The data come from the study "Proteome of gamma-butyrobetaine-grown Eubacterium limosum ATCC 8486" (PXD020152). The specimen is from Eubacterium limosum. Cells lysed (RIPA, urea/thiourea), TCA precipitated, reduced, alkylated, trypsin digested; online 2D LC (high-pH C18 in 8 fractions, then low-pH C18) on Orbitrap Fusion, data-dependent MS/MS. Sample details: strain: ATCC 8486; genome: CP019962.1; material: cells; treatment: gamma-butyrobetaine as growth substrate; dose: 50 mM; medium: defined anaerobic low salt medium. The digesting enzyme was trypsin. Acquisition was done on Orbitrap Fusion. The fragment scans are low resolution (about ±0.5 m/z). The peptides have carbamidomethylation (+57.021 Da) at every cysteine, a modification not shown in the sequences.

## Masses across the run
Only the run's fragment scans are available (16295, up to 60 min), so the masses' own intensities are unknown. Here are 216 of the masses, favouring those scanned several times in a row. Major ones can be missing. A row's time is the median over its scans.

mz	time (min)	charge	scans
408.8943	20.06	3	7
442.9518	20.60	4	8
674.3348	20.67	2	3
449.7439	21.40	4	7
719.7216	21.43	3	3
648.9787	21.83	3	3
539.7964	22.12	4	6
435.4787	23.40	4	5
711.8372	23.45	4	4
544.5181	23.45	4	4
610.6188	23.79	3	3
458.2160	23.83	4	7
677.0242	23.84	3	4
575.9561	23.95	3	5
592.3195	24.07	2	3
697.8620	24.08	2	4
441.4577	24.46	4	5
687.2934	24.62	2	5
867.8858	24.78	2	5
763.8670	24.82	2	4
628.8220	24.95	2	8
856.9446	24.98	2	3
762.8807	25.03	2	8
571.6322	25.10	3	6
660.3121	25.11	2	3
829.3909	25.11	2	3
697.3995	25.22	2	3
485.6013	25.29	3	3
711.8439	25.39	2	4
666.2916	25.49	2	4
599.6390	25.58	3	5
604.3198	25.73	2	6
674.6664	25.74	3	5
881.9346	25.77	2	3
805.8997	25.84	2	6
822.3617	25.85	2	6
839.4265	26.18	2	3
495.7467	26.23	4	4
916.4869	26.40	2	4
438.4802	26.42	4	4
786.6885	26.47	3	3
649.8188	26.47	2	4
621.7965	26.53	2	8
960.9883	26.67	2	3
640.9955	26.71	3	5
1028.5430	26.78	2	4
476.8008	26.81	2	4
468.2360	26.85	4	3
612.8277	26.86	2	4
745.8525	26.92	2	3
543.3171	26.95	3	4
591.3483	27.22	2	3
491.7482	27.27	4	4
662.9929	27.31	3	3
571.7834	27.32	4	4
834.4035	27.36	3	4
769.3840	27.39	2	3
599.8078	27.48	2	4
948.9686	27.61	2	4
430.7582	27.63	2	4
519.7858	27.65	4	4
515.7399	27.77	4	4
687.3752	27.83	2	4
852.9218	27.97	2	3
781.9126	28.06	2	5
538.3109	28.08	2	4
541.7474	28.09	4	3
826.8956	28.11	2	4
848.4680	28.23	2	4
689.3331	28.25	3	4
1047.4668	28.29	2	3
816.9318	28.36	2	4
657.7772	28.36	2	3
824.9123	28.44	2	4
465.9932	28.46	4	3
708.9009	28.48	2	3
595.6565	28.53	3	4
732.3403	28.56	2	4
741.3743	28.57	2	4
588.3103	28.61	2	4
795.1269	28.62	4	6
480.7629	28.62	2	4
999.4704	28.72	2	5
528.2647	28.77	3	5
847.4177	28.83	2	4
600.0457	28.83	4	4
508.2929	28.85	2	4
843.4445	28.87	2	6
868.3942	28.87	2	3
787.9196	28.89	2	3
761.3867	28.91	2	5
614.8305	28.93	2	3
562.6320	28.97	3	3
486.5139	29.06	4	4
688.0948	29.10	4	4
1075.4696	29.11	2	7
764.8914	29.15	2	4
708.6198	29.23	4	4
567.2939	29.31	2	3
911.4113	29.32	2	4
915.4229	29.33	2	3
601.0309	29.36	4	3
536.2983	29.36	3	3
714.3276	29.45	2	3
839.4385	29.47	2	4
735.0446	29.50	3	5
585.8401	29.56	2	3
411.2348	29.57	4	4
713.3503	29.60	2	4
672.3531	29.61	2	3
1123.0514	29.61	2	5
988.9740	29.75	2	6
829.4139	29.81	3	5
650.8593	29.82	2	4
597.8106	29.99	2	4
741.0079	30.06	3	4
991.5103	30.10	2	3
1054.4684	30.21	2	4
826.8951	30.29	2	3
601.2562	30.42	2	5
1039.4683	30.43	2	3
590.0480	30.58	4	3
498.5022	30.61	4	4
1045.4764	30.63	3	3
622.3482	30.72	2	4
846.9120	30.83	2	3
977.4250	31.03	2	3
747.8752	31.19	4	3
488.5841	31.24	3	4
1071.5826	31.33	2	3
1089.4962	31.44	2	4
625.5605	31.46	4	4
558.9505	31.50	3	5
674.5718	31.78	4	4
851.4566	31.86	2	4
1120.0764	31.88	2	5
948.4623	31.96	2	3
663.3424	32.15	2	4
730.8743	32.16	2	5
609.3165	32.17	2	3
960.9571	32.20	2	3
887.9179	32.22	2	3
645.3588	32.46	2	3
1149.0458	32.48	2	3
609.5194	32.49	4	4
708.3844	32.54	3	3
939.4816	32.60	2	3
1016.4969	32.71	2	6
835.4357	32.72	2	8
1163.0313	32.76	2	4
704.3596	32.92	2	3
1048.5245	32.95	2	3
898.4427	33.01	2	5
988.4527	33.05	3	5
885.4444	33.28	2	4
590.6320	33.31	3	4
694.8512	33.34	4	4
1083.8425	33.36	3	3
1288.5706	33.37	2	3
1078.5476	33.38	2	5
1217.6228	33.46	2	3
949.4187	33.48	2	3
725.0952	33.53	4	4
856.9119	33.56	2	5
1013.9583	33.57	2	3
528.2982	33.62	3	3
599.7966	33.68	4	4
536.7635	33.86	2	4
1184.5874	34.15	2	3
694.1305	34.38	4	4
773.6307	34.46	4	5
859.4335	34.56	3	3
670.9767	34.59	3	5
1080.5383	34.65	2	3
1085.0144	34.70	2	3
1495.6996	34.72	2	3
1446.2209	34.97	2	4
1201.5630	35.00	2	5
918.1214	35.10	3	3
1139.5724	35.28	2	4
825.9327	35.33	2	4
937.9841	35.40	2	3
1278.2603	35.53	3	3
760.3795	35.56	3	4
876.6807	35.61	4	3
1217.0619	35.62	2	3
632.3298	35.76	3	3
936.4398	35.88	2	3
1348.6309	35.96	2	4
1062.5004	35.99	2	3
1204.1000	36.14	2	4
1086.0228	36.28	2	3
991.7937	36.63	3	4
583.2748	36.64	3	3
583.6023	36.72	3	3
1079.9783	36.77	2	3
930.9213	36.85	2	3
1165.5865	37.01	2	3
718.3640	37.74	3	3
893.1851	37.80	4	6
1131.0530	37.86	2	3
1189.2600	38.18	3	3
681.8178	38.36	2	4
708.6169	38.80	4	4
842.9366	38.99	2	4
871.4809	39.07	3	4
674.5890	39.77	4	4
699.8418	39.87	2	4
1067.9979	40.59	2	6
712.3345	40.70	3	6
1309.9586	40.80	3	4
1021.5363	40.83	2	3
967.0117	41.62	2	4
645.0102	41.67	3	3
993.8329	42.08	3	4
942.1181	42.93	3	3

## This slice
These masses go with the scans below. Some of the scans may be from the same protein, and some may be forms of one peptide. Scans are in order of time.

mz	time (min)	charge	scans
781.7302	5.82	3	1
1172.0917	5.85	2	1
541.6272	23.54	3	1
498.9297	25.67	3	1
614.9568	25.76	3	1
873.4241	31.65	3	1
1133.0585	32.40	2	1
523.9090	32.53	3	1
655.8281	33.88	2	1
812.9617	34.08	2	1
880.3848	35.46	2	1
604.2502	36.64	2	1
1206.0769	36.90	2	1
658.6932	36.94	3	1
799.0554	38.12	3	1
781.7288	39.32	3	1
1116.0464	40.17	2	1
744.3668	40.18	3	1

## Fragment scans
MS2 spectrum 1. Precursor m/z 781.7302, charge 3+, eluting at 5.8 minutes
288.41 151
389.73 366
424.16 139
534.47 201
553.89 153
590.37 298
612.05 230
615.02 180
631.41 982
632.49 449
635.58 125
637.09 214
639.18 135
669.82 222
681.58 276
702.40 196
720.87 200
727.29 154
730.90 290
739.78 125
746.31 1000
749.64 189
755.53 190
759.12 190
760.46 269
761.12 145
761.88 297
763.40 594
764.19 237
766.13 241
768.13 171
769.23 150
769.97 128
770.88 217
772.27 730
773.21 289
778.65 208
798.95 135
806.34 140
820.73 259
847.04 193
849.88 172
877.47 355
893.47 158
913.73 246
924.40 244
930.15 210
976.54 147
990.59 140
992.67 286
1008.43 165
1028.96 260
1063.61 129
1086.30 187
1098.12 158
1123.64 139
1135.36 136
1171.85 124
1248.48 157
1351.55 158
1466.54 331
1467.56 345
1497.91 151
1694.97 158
Peptide: TYVLLAESEESEDVFPFVIR (confidence 99%)
Protein: UPF0473 protein B2M23_07745 (B2M23_07745, A0AAC9QTL1)
Fragment annotation: 288.41 y2; 389.73 y6++; 534.47 y4; 590.37 b5; 612.05 b11++; 631.41 y5; 632.49 y5 isotope; 669.82 y11++; 760.46 y6-H2O; 778.65 y6; 990.59 y17++; 992.67 y8; 1028.96 b18++; 1135.36 b10; 1351.55 b12; 1466.54 b13 or y12

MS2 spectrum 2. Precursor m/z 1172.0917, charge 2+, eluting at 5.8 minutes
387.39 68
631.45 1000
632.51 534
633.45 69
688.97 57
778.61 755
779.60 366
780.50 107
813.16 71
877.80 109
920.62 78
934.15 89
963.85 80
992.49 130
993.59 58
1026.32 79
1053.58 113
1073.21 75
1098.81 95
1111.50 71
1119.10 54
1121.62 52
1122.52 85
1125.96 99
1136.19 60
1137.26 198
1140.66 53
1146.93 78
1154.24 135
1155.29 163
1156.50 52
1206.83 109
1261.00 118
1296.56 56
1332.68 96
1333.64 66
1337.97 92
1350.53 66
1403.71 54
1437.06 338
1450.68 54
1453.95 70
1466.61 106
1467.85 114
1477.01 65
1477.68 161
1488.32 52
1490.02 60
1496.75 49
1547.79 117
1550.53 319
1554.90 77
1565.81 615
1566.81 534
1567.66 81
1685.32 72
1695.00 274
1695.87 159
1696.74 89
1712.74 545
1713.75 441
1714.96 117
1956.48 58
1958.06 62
The same neutral mass as scan 1, in a different charge state and at about the same time. Recurring here: scan 1's y5, y6 and y8.
Peptide: TYVLLAESEESEDVFPFVIR (confidence 90%)
Protein: UPF0473 protein B2M23_07745 (B2M23_07745, A0AAC9QTL1)
Fragment annotation: 387.39 y3; 631.45 y5; 632.51 y5 isotope; 778.61 y6; 779.60 y6 isotope; 877.80 y7 or y15++; 934.15 y16++; 992.49 y8; 993.59 y8 isotope; 1337.97 y11; 1466.61 b13 or y12; 1547.79 b14-H2O; 1565.81 b14; 1566.81 b14 isotope; 1695.00 b15-H2O; 1695.87 b15-H2O isotope; 1712.74 b15; 1713.75 b15 isotope

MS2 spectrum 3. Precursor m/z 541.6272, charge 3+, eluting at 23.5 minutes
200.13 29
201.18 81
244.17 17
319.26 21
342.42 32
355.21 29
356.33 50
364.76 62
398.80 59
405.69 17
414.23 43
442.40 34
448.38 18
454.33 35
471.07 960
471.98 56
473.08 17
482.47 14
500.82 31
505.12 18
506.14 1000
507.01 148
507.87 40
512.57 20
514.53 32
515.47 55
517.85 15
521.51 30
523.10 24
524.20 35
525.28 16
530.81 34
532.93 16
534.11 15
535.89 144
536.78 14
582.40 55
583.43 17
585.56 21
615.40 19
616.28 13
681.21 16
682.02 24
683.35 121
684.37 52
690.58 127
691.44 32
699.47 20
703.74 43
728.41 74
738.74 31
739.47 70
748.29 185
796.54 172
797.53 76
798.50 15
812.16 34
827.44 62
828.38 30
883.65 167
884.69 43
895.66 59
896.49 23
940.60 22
Peptide: KDPNCLVLTQVHAK (confidence 99%)
Protein: Nucleoside hydrolase (B2M23_17740, A0AAC9QX41)
Fragment annotation: 201.18 y2-NH3; 355.21 y3; 364.76 b6++; 398.80 y7++; 414.23 b7++; 454.33 y4; 471.07 b8++; 521.51 b9++; 535.89 parent-H2O+++; 582.40 y5; 583.43 y5 isotope; 683.35 y6; 684.37 y6 isotope; 690.58 y12++; 728.41 b6; 748.29 y13++; 796.54 y7; 797.53 y7 isotope; 827.44 b7; 828.38 b7 isotope; 895.66 y8; 896.49 y8 isotope; 940.60 b8

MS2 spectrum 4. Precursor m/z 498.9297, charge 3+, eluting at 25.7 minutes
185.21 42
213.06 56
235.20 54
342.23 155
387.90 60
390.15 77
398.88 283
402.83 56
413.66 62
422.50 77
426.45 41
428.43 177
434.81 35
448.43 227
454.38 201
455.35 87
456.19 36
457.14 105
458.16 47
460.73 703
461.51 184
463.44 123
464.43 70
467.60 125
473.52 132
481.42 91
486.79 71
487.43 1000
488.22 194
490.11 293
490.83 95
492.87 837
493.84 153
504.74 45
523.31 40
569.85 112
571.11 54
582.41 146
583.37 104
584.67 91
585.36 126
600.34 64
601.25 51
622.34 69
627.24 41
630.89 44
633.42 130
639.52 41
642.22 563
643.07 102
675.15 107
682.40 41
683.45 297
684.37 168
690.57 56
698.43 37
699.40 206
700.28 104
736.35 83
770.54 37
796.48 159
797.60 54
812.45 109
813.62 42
Compared with scan 3, the neutral mass is about 128.09 Da lighter. The peaks in common include that scan's y4, y5, y6, y7, y7++ and y12++. Shifted by that mass: that scan's b6 to 600.34 (b5 here), b7 to 699.40 (b6 here), b8 to 812.45 (b7 here).
Peptide: DPNCLVLTQVHAK (confidence 99%)
Protein: Nucleoside hydrolase (B2M23_17740, A0AAC9QX41)
Fragment annotation: 185.21 a2; 213.06 b2; 342.23 y6++; 398.88 y7++; 448.43 y8++ or b8-H2O++; 454.38 y4; 460.73 y12+++; 492.87 parent-H2O+++; 582.41 y5; 600.34 b5; 639.52 b11++; 642.22 y11++; 675.15 b12++; 683.45 y6; 684.37 y6 isotope; 690.57 y12++; 699.40 b6; 700.28 b6 isotope; 796.48 y7; 797.60 y7 isotope; 812.45 b7; 813.62 b7 isotope

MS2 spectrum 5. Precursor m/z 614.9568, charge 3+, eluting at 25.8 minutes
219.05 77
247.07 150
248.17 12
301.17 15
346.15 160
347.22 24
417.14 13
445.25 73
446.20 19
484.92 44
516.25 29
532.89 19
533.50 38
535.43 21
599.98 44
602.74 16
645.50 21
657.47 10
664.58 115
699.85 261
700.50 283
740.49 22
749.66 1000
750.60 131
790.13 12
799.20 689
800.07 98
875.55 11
Peptide: DMVVAEETHGEDGLGGVK (confidence 99%)
Protein: Nucleoside hydrolase (B2M23_17740, A0AAC9QX41)
Fragment annotation: 219.05 a2; 247.07 b2; 346.15 b3; 445.25 b4; 446.20 b4 isotope; 484.92 y10++; 516.25 b5; 664.58 y13++; 699.85 y14++; 740.49 y15-H2O++; 749.66 y15++; 799.20 y16++ or b16++

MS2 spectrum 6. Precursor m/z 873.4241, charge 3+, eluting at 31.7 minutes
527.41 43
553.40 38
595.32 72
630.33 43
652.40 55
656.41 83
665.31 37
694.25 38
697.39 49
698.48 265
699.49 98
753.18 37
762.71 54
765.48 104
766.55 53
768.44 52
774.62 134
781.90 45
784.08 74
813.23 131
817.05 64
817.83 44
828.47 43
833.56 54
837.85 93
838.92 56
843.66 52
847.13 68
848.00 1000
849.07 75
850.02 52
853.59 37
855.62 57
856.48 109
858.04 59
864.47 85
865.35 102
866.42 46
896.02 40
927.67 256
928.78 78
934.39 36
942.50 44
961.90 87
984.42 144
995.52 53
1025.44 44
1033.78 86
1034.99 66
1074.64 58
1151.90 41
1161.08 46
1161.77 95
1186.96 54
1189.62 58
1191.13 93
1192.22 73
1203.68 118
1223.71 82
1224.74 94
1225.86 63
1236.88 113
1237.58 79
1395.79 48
Peptide: AVPADVVITGN[+0.9840]GGAPLDQNMYQCVK (confidence 90%)
Protein: Lactate racemization operon protein LarA (B2M23_08290, A0AAC9QTJ0)
Fragment annotation: 553.40 b6; 652.40 b7; 697.39 y5; 698.48 y11++; 765.48 b8; 766.55 b8 isotope; 828.47 y6; 848.00 y15++; 896.02 b19++; 927.67 y17++; 942.50 y7; 961.90 b20++; 984.42 y18++; 1033.78 y19++; 1223.71 b14; 1224.74 y23++; 1236.88 b24++; 1395.79 y11

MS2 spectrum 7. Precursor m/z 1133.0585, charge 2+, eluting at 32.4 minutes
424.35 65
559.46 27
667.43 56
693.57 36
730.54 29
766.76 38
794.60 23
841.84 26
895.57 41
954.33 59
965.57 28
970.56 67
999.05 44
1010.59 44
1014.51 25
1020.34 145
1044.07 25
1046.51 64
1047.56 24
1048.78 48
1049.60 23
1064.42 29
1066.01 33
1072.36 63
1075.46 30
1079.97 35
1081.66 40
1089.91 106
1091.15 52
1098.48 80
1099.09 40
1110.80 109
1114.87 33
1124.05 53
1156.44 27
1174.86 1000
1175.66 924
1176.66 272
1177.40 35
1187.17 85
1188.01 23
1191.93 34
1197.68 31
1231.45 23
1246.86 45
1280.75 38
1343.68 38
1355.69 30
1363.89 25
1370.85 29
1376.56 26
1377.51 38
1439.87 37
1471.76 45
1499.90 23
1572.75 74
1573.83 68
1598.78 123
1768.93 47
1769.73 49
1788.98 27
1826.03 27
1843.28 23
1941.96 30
Peptide: IIVGGGPVTQDFADEVGAN[+0.9840]GYGK (confidence 95%)
Protein: Corrinoid protein (PTZ04_02875, A0ABT5UJW4)
Fragment annotation: 424.35 y4; 667.43 y7; 693.57 b8; 794.60 b9; 895.57 y9; 970.56 y20++; 1010.59 y10; 1020.34 y21++; 1081.66 y11; 1343.68 y13; 1370.85 b14; 1471.76 y14; 1499.90 b15; 1572.75 y15; 1573.83 y15 isotope; 1598.78 b16; 1768.93 y17; 1826.03 y18

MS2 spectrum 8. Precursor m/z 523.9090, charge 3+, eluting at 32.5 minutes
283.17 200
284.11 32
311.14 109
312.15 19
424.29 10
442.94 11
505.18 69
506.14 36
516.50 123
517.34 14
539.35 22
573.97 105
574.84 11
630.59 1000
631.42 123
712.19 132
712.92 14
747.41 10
Peptide: FYLDFHWEQER (confidence 99%)
Protein: Nucleoside hydrolase (B2M23_17740, A0AAC9QX41)
Fragment annotation: 283.17 a2; 311.14 b2; 424.29 b3; 505.18 b7++; 516.50 y7++; 539.35 b4; 573.97 y8++; 630.59 y9++; 712.19 y10++; 747.41 y5

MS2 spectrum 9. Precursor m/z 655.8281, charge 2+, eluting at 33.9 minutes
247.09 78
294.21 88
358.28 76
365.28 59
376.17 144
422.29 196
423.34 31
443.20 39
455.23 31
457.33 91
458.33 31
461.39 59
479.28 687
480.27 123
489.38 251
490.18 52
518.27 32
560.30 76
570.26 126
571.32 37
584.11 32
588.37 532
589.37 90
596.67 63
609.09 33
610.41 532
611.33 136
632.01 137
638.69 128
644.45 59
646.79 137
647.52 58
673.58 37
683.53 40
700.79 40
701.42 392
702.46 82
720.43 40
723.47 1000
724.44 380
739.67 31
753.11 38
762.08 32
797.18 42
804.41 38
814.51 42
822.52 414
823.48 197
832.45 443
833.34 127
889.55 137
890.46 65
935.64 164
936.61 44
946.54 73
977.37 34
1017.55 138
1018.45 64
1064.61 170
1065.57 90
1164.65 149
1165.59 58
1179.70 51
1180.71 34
Peptide: MDELVLMGGAFK (confidence 99%)
Protein: Nucleoside hydrolase (B2M23_17740, A0AAC9QX41)
Fragment annotation: 247.09 b2; 294.21 y2; 358.28 b3-H2O; 365.28 y3; 376.17 b3; 422.29 y4; 423.34 y4 isotope; 479.28 y5; 480.27 y5 isotope; 489.38 b4; 490.18 b4 isotope; 560.30 a5; 570.26 b5-H2O; 588.37 b5; 589.37 b5 isotope; 610.41 y6; 611.33 y6 isotope; 646.79 parent-H2O++; 683.53 b6-H2O; 701.42 b6; 702.46 b6 isotope; 723.47 y7; 724.44 y7 isotope; 814.51 b7-H2O; 822.52 y8; 823.48 y8 isotope; 832.45 b7; 833.34 b7 isotope; 889.55 b8; 890.46 b8 isotope; 935.64 y9; 936.61 y9 isotope; 946.54 b9; 1017.55 b10; 1018.45 b10 isotope; 1064.61 y10; 1065.57 y10 isotope; 1164.65 b11; 1165.59 b11 isotope; 1179.70 y11; 1180.71 y11 isotope

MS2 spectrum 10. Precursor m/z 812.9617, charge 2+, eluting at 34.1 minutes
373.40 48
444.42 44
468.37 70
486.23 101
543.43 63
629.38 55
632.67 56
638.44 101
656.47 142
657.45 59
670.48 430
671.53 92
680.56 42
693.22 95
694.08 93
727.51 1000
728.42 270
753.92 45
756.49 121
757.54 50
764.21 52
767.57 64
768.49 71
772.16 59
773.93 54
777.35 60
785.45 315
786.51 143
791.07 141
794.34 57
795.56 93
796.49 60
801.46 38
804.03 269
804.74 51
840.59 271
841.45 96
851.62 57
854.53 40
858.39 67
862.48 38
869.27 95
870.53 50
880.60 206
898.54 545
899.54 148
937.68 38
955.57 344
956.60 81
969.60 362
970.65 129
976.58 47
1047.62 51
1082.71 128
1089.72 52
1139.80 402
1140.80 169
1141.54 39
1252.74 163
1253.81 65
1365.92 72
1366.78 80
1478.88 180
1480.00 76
Peptide: TEAALGLEIGPEAIIK (confidence 99%)
Protein: Corrinoid protein (PTZ04_02875, A0ABT5UJW4)
Fragment annotation: 373.40 y3; 444.42 y4; 468.37 b5-H2O; 486.23 b5; 543.43 b6; 638.44 b7-H2O; 656.47 b7; 657.45 b7 isotope; 670.48 y6; 671.53 y6 isotope; 727.51 y7; 728.42 y7 isotope; 767.57 b8-H2O; 785.45 b8; 786.51 b8 isotope; 804.03 parent-H2O++; 840.59 y8; 841.45 y8 isotope; 870.53 a9; 880.60 b9-H2O; 898.54 b9; 899.54 b9 isotope; 937.68 b10-H2O; 955.57 b10; 956.60 b10 isotope; 969.60 y9; 970.65 y9 isotope; 1082.71 y10; 1139.80 y11; 1140.80 y11 isotope; 1252.74 b13 or y12; 1365.92 b14; 1478.88 b15; 1480.00 b15 isotope

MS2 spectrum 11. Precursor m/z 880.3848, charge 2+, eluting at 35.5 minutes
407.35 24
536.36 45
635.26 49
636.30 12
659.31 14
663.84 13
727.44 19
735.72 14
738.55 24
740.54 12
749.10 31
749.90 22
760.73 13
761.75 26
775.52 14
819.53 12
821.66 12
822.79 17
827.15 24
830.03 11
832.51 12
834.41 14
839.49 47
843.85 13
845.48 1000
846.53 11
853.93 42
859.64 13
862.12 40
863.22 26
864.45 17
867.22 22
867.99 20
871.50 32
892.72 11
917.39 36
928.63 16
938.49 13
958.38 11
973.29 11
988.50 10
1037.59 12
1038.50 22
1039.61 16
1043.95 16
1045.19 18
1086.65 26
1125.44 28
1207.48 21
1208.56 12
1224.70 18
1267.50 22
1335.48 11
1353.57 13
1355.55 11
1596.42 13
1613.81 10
Peptide: DFTENDCGWVEFIK (confidence 90%)
Protein: MerR family transcriptional regulator (PTZ04_15175, A0ABT5URU4)
Fragment annotation: 407.35 y3; 536.36 y4; 635.26 y5; 636.30 y5 isotope; 871.50 parent-H2O++; 1038.50 y8; 1039.61 y8 isotope; 1125.44 b9; 1207.48 b10-NH3; 1208.56 b10-NH3 isotope; 1267.50 y10

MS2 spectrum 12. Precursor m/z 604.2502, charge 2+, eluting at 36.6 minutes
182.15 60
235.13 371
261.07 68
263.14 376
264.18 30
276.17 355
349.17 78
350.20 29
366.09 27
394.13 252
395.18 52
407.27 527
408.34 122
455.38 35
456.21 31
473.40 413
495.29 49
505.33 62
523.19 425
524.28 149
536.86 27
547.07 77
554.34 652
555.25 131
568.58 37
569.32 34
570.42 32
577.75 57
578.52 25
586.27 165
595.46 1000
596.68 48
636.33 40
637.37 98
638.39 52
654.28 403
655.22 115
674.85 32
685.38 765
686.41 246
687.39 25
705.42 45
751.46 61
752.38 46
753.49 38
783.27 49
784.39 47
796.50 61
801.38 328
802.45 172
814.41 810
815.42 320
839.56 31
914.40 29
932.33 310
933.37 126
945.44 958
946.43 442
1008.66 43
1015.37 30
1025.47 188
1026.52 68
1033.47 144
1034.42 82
Peptide: DFMEMFMTR (confidence 99%)
Protein: Nucleoside hydrolase (B2M23_17740, A0AAC9QX41)
Fragment annotation: 235.13 a2; 263.14 b2; 276.17 y2; 394.13 b3; 395.18 b3 isotope; 407.27 y3; 408.34 y3 isotope; 473.40 y7++; 495.29 a4; 505.33 b4-H2O; 523.19 b4; 524.28 b4 isotope; 554.34 y4; 555.25 y4 isotope; 595.46 parent-H2O++; 636.33 b5-H2O; 654.28 b5; 655.22 b5 isotope; 685.38 y5; 686.41 y5 isotope; 783.27 b6-H2O; 801.38 b6; 802.45 b6 isotope; 814.41 y6; 815.42 y6 isotope; 914.40 b7-H2O; 932.33 b7; 933.37 b7 isotope; 945.44 y7; 946.43 y7 isotope; 1015.37 b8-H2O; 1033.47 b8; 1034.42 b8 isotope

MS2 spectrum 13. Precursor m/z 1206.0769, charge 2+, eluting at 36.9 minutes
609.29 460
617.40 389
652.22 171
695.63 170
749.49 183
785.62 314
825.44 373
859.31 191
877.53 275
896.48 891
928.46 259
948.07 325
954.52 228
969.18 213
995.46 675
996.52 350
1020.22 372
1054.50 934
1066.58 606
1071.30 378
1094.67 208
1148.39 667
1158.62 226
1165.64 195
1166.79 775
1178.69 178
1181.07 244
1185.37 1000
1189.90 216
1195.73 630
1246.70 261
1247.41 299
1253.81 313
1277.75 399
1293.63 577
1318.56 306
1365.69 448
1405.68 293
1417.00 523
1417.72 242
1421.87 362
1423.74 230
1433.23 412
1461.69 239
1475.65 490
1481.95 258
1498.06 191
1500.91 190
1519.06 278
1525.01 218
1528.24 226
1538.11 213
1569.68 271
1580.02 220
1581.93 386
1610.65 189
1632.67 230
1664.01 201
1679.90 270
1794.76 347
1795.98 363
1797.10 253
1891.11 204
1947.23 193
Peptide: M[+15.9949]DQIIMEIQQGLVDGDAEYVK (confidence 98%)
Protein: Corrinoid protein (PTZ04_02875, A0ABT5UJW4)
Fragment annotation: 609.29 y5; 617.40 b5; 859.31 b7-H2O; 877.53 b7; 896.48 y8; 954.52 y17++; 995.46 y9; 996.52 y9 isotope; 1165.64 y11; 1246.70 b10; 1293.63 y12; 1421.87 y13; 1664.01 y15; 1794.76 y16

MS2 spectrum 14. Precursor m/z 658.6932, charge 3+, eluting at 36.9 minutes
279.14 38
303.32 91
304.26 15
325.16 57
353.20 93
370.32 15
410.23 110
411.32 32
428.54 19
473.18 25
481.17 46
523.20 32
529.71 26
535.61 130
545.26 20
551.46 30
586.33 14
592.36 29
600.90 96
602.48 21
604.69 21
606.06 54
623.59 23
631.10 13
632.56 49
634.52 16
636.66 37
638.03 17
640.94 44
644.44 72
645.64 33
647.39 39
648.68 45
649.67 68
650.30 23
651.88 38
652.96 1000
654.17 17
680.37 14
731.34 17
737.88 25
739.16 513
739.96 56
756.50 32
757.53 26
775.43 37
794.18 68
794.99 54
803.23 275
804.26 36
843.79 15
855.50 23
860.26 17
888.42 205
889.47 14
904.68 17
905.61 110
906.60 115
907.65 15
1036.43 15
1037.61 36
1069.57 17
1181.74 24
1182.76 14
Peptide: QAGLQYIVNVIIDEDKR (confidence 90%)
Protein: Lactate racemization operon protein LarA (B2M23_08290, A0AAC9QTJ0)
Fragment annotation: 303.32 y2; 353.20 b4-NH3; 481.17 b5-NH3; 535.61 y13+++ or b10-NH3++; 551.46 y9++; 652.96 parent-H2O+++; 739.16 y12++; 756.50 b7-H2O; 775.43 y6; 803.23 y13++; 855.50 b8-H2O; 888.42 y7; 889.47 y7 isotope; 1181.74 b11-H2O; 1182.76 b11-H2O isotope

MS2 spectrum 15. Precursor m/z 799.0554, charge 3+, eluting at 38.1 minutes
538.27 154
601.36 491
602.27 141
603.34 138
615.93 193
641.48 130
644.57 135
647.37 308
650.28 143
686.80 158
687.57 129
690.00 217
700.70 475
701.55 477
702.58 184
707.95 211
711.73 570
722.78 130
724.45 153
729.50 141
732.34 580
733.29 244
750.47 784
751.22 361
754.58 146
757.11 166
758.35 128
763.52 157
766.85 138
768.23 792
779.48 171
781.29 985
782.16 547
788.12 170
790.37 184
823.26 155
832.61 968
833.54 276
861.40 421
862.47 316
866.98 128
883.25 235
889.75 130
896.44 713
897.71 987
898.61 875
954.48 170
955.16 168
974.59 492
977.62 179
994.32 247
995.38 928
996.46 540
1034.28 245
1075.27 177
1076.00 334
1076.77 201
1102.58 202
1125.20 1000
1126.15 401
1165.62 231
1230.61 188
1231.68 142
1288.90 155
Relative to scan 13, this peptide measures about 15.99 Da lighter. Shared peaks include that scan's y8, y9, y11 and y17++. Shifted by that mass: that scan's b5 to 601.36, b7 to 861.40, b10 to 1230.61.
Peptide: MDQIIMEIQQGLVDGDAEYVK (confidence 99%)
Protein: Corrinoid protein (PTZ04_02875, A0ABT5UJW4)
Fragment annotation: 538.27 y4; 601.36 b5; 602.27 b5 isotope; 615.93 b10++; 644.57 b11++; 647.37 y12++; 700.70 b12++; 711.73 y13++; 724.45 y6; 732.34 b6; 733.29 b6 isotope; 750.47 b13++; 768.23 y14++; 781.29 y7; 782.16 y7 isotope; 832.61 y15++; 861.40 b7; 896.44 y8; 954.48 y17++; 974.59 b8; 994.32 b18++; 995.38 y9; 996.46 y9 isotope; 1075.27 y19++; 1102.58 b9; 1125.20 b20++; 1165.62 y11; 1230.61 b10; 1231.68 b10 isotope

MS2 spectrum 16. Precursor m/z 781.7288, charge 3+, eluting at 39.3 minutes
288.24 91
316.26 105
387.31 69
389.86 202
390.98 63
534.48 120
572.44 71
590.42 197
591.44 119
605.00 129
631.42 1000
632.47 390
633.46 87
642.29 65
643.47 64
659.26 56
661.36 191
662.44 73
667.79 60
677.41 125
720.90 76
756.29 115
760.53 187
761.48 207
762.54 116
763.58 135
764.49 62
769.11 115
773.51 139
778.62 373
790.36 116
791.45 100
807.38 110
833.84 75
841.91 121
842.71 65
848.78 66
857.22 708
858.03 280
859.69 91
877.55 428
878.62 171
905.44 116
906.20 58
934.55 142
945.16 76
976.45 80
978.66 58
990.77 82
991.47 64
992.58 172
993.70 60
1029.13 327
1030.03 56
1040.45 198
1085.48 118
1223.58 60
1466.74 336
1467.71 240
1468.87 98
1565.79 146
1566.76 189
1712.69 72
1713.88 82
Same precursor as scan 1, but 33 min later. Shared peaks include scan 1's b5, y2, y4, y5, y6, y6++, y8 and y17++.
Peptide: TYVLLAESEESEDVFPFVIR (confidence 99%)
Protein: UPF0473 protein B2M23_07745 (B2M23_07745, A0AAC9QTL1)
Fragment annotation: 288.24 y2; 316.26 y5++; 387.31 y3; 389.86 y6++; 534.48 y4; 572.44 b5-H2O; 590.42 b5; 605.00 y10++; 631.42 y5; 632.47 y5 isotope; 661.36 b6; 662.44 b6 isotope; 760.53 y6-H2O; 761.48 y6-NH3; 762.54 y6-NH3 isotope; 778.62 y6; 790.36 b7; 841.91 y14++; 857.22 b15++; 877.55 y7 or b8; 905.44 b16++; 990.77 y17++; 992.58 y8; 993.70 y8 isotope; 1040.45 y18++; 1085.48 b19++; 1466.74 y12 or b13; 1565.79 b14; 1712.69 b15; 1713.88 b15 isotope

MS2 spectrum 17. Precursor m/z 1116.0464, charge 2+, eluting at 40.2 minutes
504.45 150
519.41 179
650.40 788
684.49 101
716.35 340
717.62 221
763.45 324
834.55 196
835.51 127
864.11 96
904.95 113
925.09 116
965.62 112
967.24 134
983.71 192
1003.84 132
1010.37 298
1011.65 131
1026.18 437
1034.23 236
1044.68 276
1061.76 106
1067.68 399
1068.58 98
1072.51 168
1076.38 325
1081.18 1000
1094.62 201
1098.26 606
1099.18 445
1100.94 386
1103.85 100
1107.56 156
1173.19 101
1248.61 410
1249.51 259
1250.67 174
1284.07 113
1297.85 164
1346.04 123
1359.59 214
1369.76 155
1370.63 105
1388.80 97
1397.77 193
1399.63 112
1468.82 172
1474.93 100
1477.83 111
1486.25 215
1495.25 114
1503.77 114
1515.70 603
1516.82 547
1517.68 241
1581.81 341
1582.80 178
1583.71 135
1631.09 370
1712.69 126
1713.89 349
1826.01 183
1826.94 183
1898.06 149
Peptide: VIIDCDPGIDDALAIMLACR (confidence 99%)
Protein: Nucleoside hydrolase (B2M23_17740, A0AAC9QX41)
Fragment annotation: 519.41 y4; 650.40 y5; 716.35 b6; 763.45 y6; 834.55 y7; 835.51 y7 isotope; 965.62 b9-H2O; 983.71 b9; 1248.61 y11; 1249.51 y11 isotope; 1397.77 b13; 1468.82 b14; 1515.70 y14; 1516.82 y14 isotope; 1581.81 b15; 1582.80 b15 isotope; 1631.09 y15; 1712.69 b16; 1826.01 b17; 1826.94 b17 isotope

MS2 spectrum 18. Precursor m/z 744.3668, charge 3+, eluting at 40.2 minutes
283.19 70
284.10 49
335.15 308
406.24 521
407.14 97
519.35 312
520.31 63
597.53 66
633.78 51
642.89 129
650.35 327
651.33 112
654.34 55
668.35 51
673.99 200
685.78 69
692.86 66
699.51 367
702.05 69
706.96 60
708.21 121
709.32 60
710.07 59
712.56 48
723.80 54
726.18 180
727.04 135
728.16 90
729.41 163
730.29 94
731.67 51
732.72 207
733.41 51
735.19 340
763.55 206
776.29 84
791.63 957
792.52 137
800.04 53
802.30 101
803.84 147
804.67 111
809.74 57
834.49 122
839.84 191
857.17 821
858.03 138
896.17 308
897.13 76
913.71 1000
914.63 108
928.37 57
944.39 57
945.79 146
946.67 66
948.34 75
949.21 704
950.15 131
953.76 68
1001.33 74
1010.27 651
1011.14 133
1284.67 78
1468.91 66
Same neutral mass as scan 17, in a different charge state and at about the same time. The peaks in common include scan 17's y4, y5, y6 and y7.
Peptide: VIIDCDPGIDDALAIMLACR (confidence 99%)
Protein: Nucleoside hydrolase (B2M23_17740, A0AAC9QX41)
Fragment annotation: 335.15 y2; 406.24 y3; 407.14 y3 isotope; 519.35 y4; 520.31 y4 isotope; 633.78 b12-H2O++; 642.89 b12++; 650.35 y5; 651.33 y5 isotope; 699.51 b13++; 726.18 b14-H2O++; 735.19 b14++; 763.55 y6; 791.63 b15++; 834.49 y7; 857.17 b16++; 896.17 y16++; 913.71 b17++; 949.21 b18++; 953.76 y17++; 1010.27 y18++; 1284.67 b12

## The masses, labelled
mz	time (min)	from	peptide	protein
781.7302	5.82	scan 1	TYVLLAESEESEDVFPFVIR	UPF0473 protein B2M23_07745 (A0AAC9QTL1)
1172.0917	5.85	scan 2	TYVLLAESEESEDVFPFVIR	UPF0473 protein B2M23_07745 (A0AAC9QTL1)
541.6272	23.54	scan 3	KDPNCLVLTQVHAK	Nucleoside hydrolase (A0AAC9QX41)
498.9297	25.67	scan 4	DPNCLVLTQVHAK	Nucleoside hydrolase (A0AAC9QX41)
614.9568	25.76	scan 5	DMVVAEETHGEDGLGGVK	Nucleoside hydrolase (A0AAC9QX41)
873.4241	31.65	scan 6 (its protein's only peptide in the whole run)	AVPADVVITGN[+0.9840]GGAPLDQNMYQCVK	Lactate racemization operon protein LarA (A0AAC9QTJ0) (rests on one peptide)
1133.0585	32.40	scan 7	IIVGGGPVTQDFADEVGAN[+0.9840]GYGK	Corrinoid protein (A0ABT5UJW4)
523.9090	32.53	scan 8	FYLDFHWEQER	Nucleoside hydrolase (A0AAC9QX41)
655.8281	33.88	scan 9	MDELVLMGGAFK	Nucleoside hydrolase (A0AAC9QX41)
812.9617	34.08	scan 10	TEAALGLEIGPEAIIK	Corrinoid protein (A0ABT5UJW4)
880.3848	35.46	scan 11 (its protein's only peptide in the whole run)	DFTENDCGWVEFIK	MerR family transcriptional regulator (A0ABT5URU4) (rests on one peptide)
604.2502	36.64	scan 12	DFMEMFMTR	Nucleoside hydrolase (A0AAC9QX41)
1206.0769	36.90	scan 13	M[+15.9949]DQIIMEIQQGLVDGDAEYVK	Corrinoid protein (A0ABT5UJW4)
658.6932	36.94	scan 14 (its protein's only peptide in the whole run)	QAGLQYIVNVIIDEDKR	Lactate racemization operon protein LarA (A0AAC9QTJ0) (rests on one peptide)
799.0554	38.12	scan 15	MDQIIMEIQQGLVDGDAEYVK	Corrinoid protein (A0ABT5UJW4)
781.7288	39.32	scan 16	TYVLLAESEESEDVFPFVIR	UPF0473 protein B2M23_07745 (A0AAC9QTL1)
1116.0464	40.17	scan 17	VIIDCDPGIDDALAIMLACR	Nucleoside hydrolase (A0AAC9QX41)
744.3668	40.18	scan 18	VIIDCDPGIDDALAIMLACR	Nucleoside hydrolase (A0AAC9QX41)

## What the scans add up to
- Scans 3, 4, 5, 8, 9, 12, 17 and 18: 7 peptides of Nucleoside hydrolase (B2M23_17740, A0AAC9QX41). These scans cover residues 6-25, 75-92, 144-155, 224-234 and 284-306 of its 327 residues.
- Scans 6 and 14: 2 peptides of Lactate racemization operon protein LarA (B2M23_08290, A0AAC9QTJ0). These scans cover residues 229-245 and 273-297 of its 424 residues.
- Scans 7, 10, 13 and 15: 3 peptides of Corrinoid protein (PTZ04_02875, A0ABT5UJW4). These scans cover residues 1-21, 24-39 and 175-197 of its 222 residues.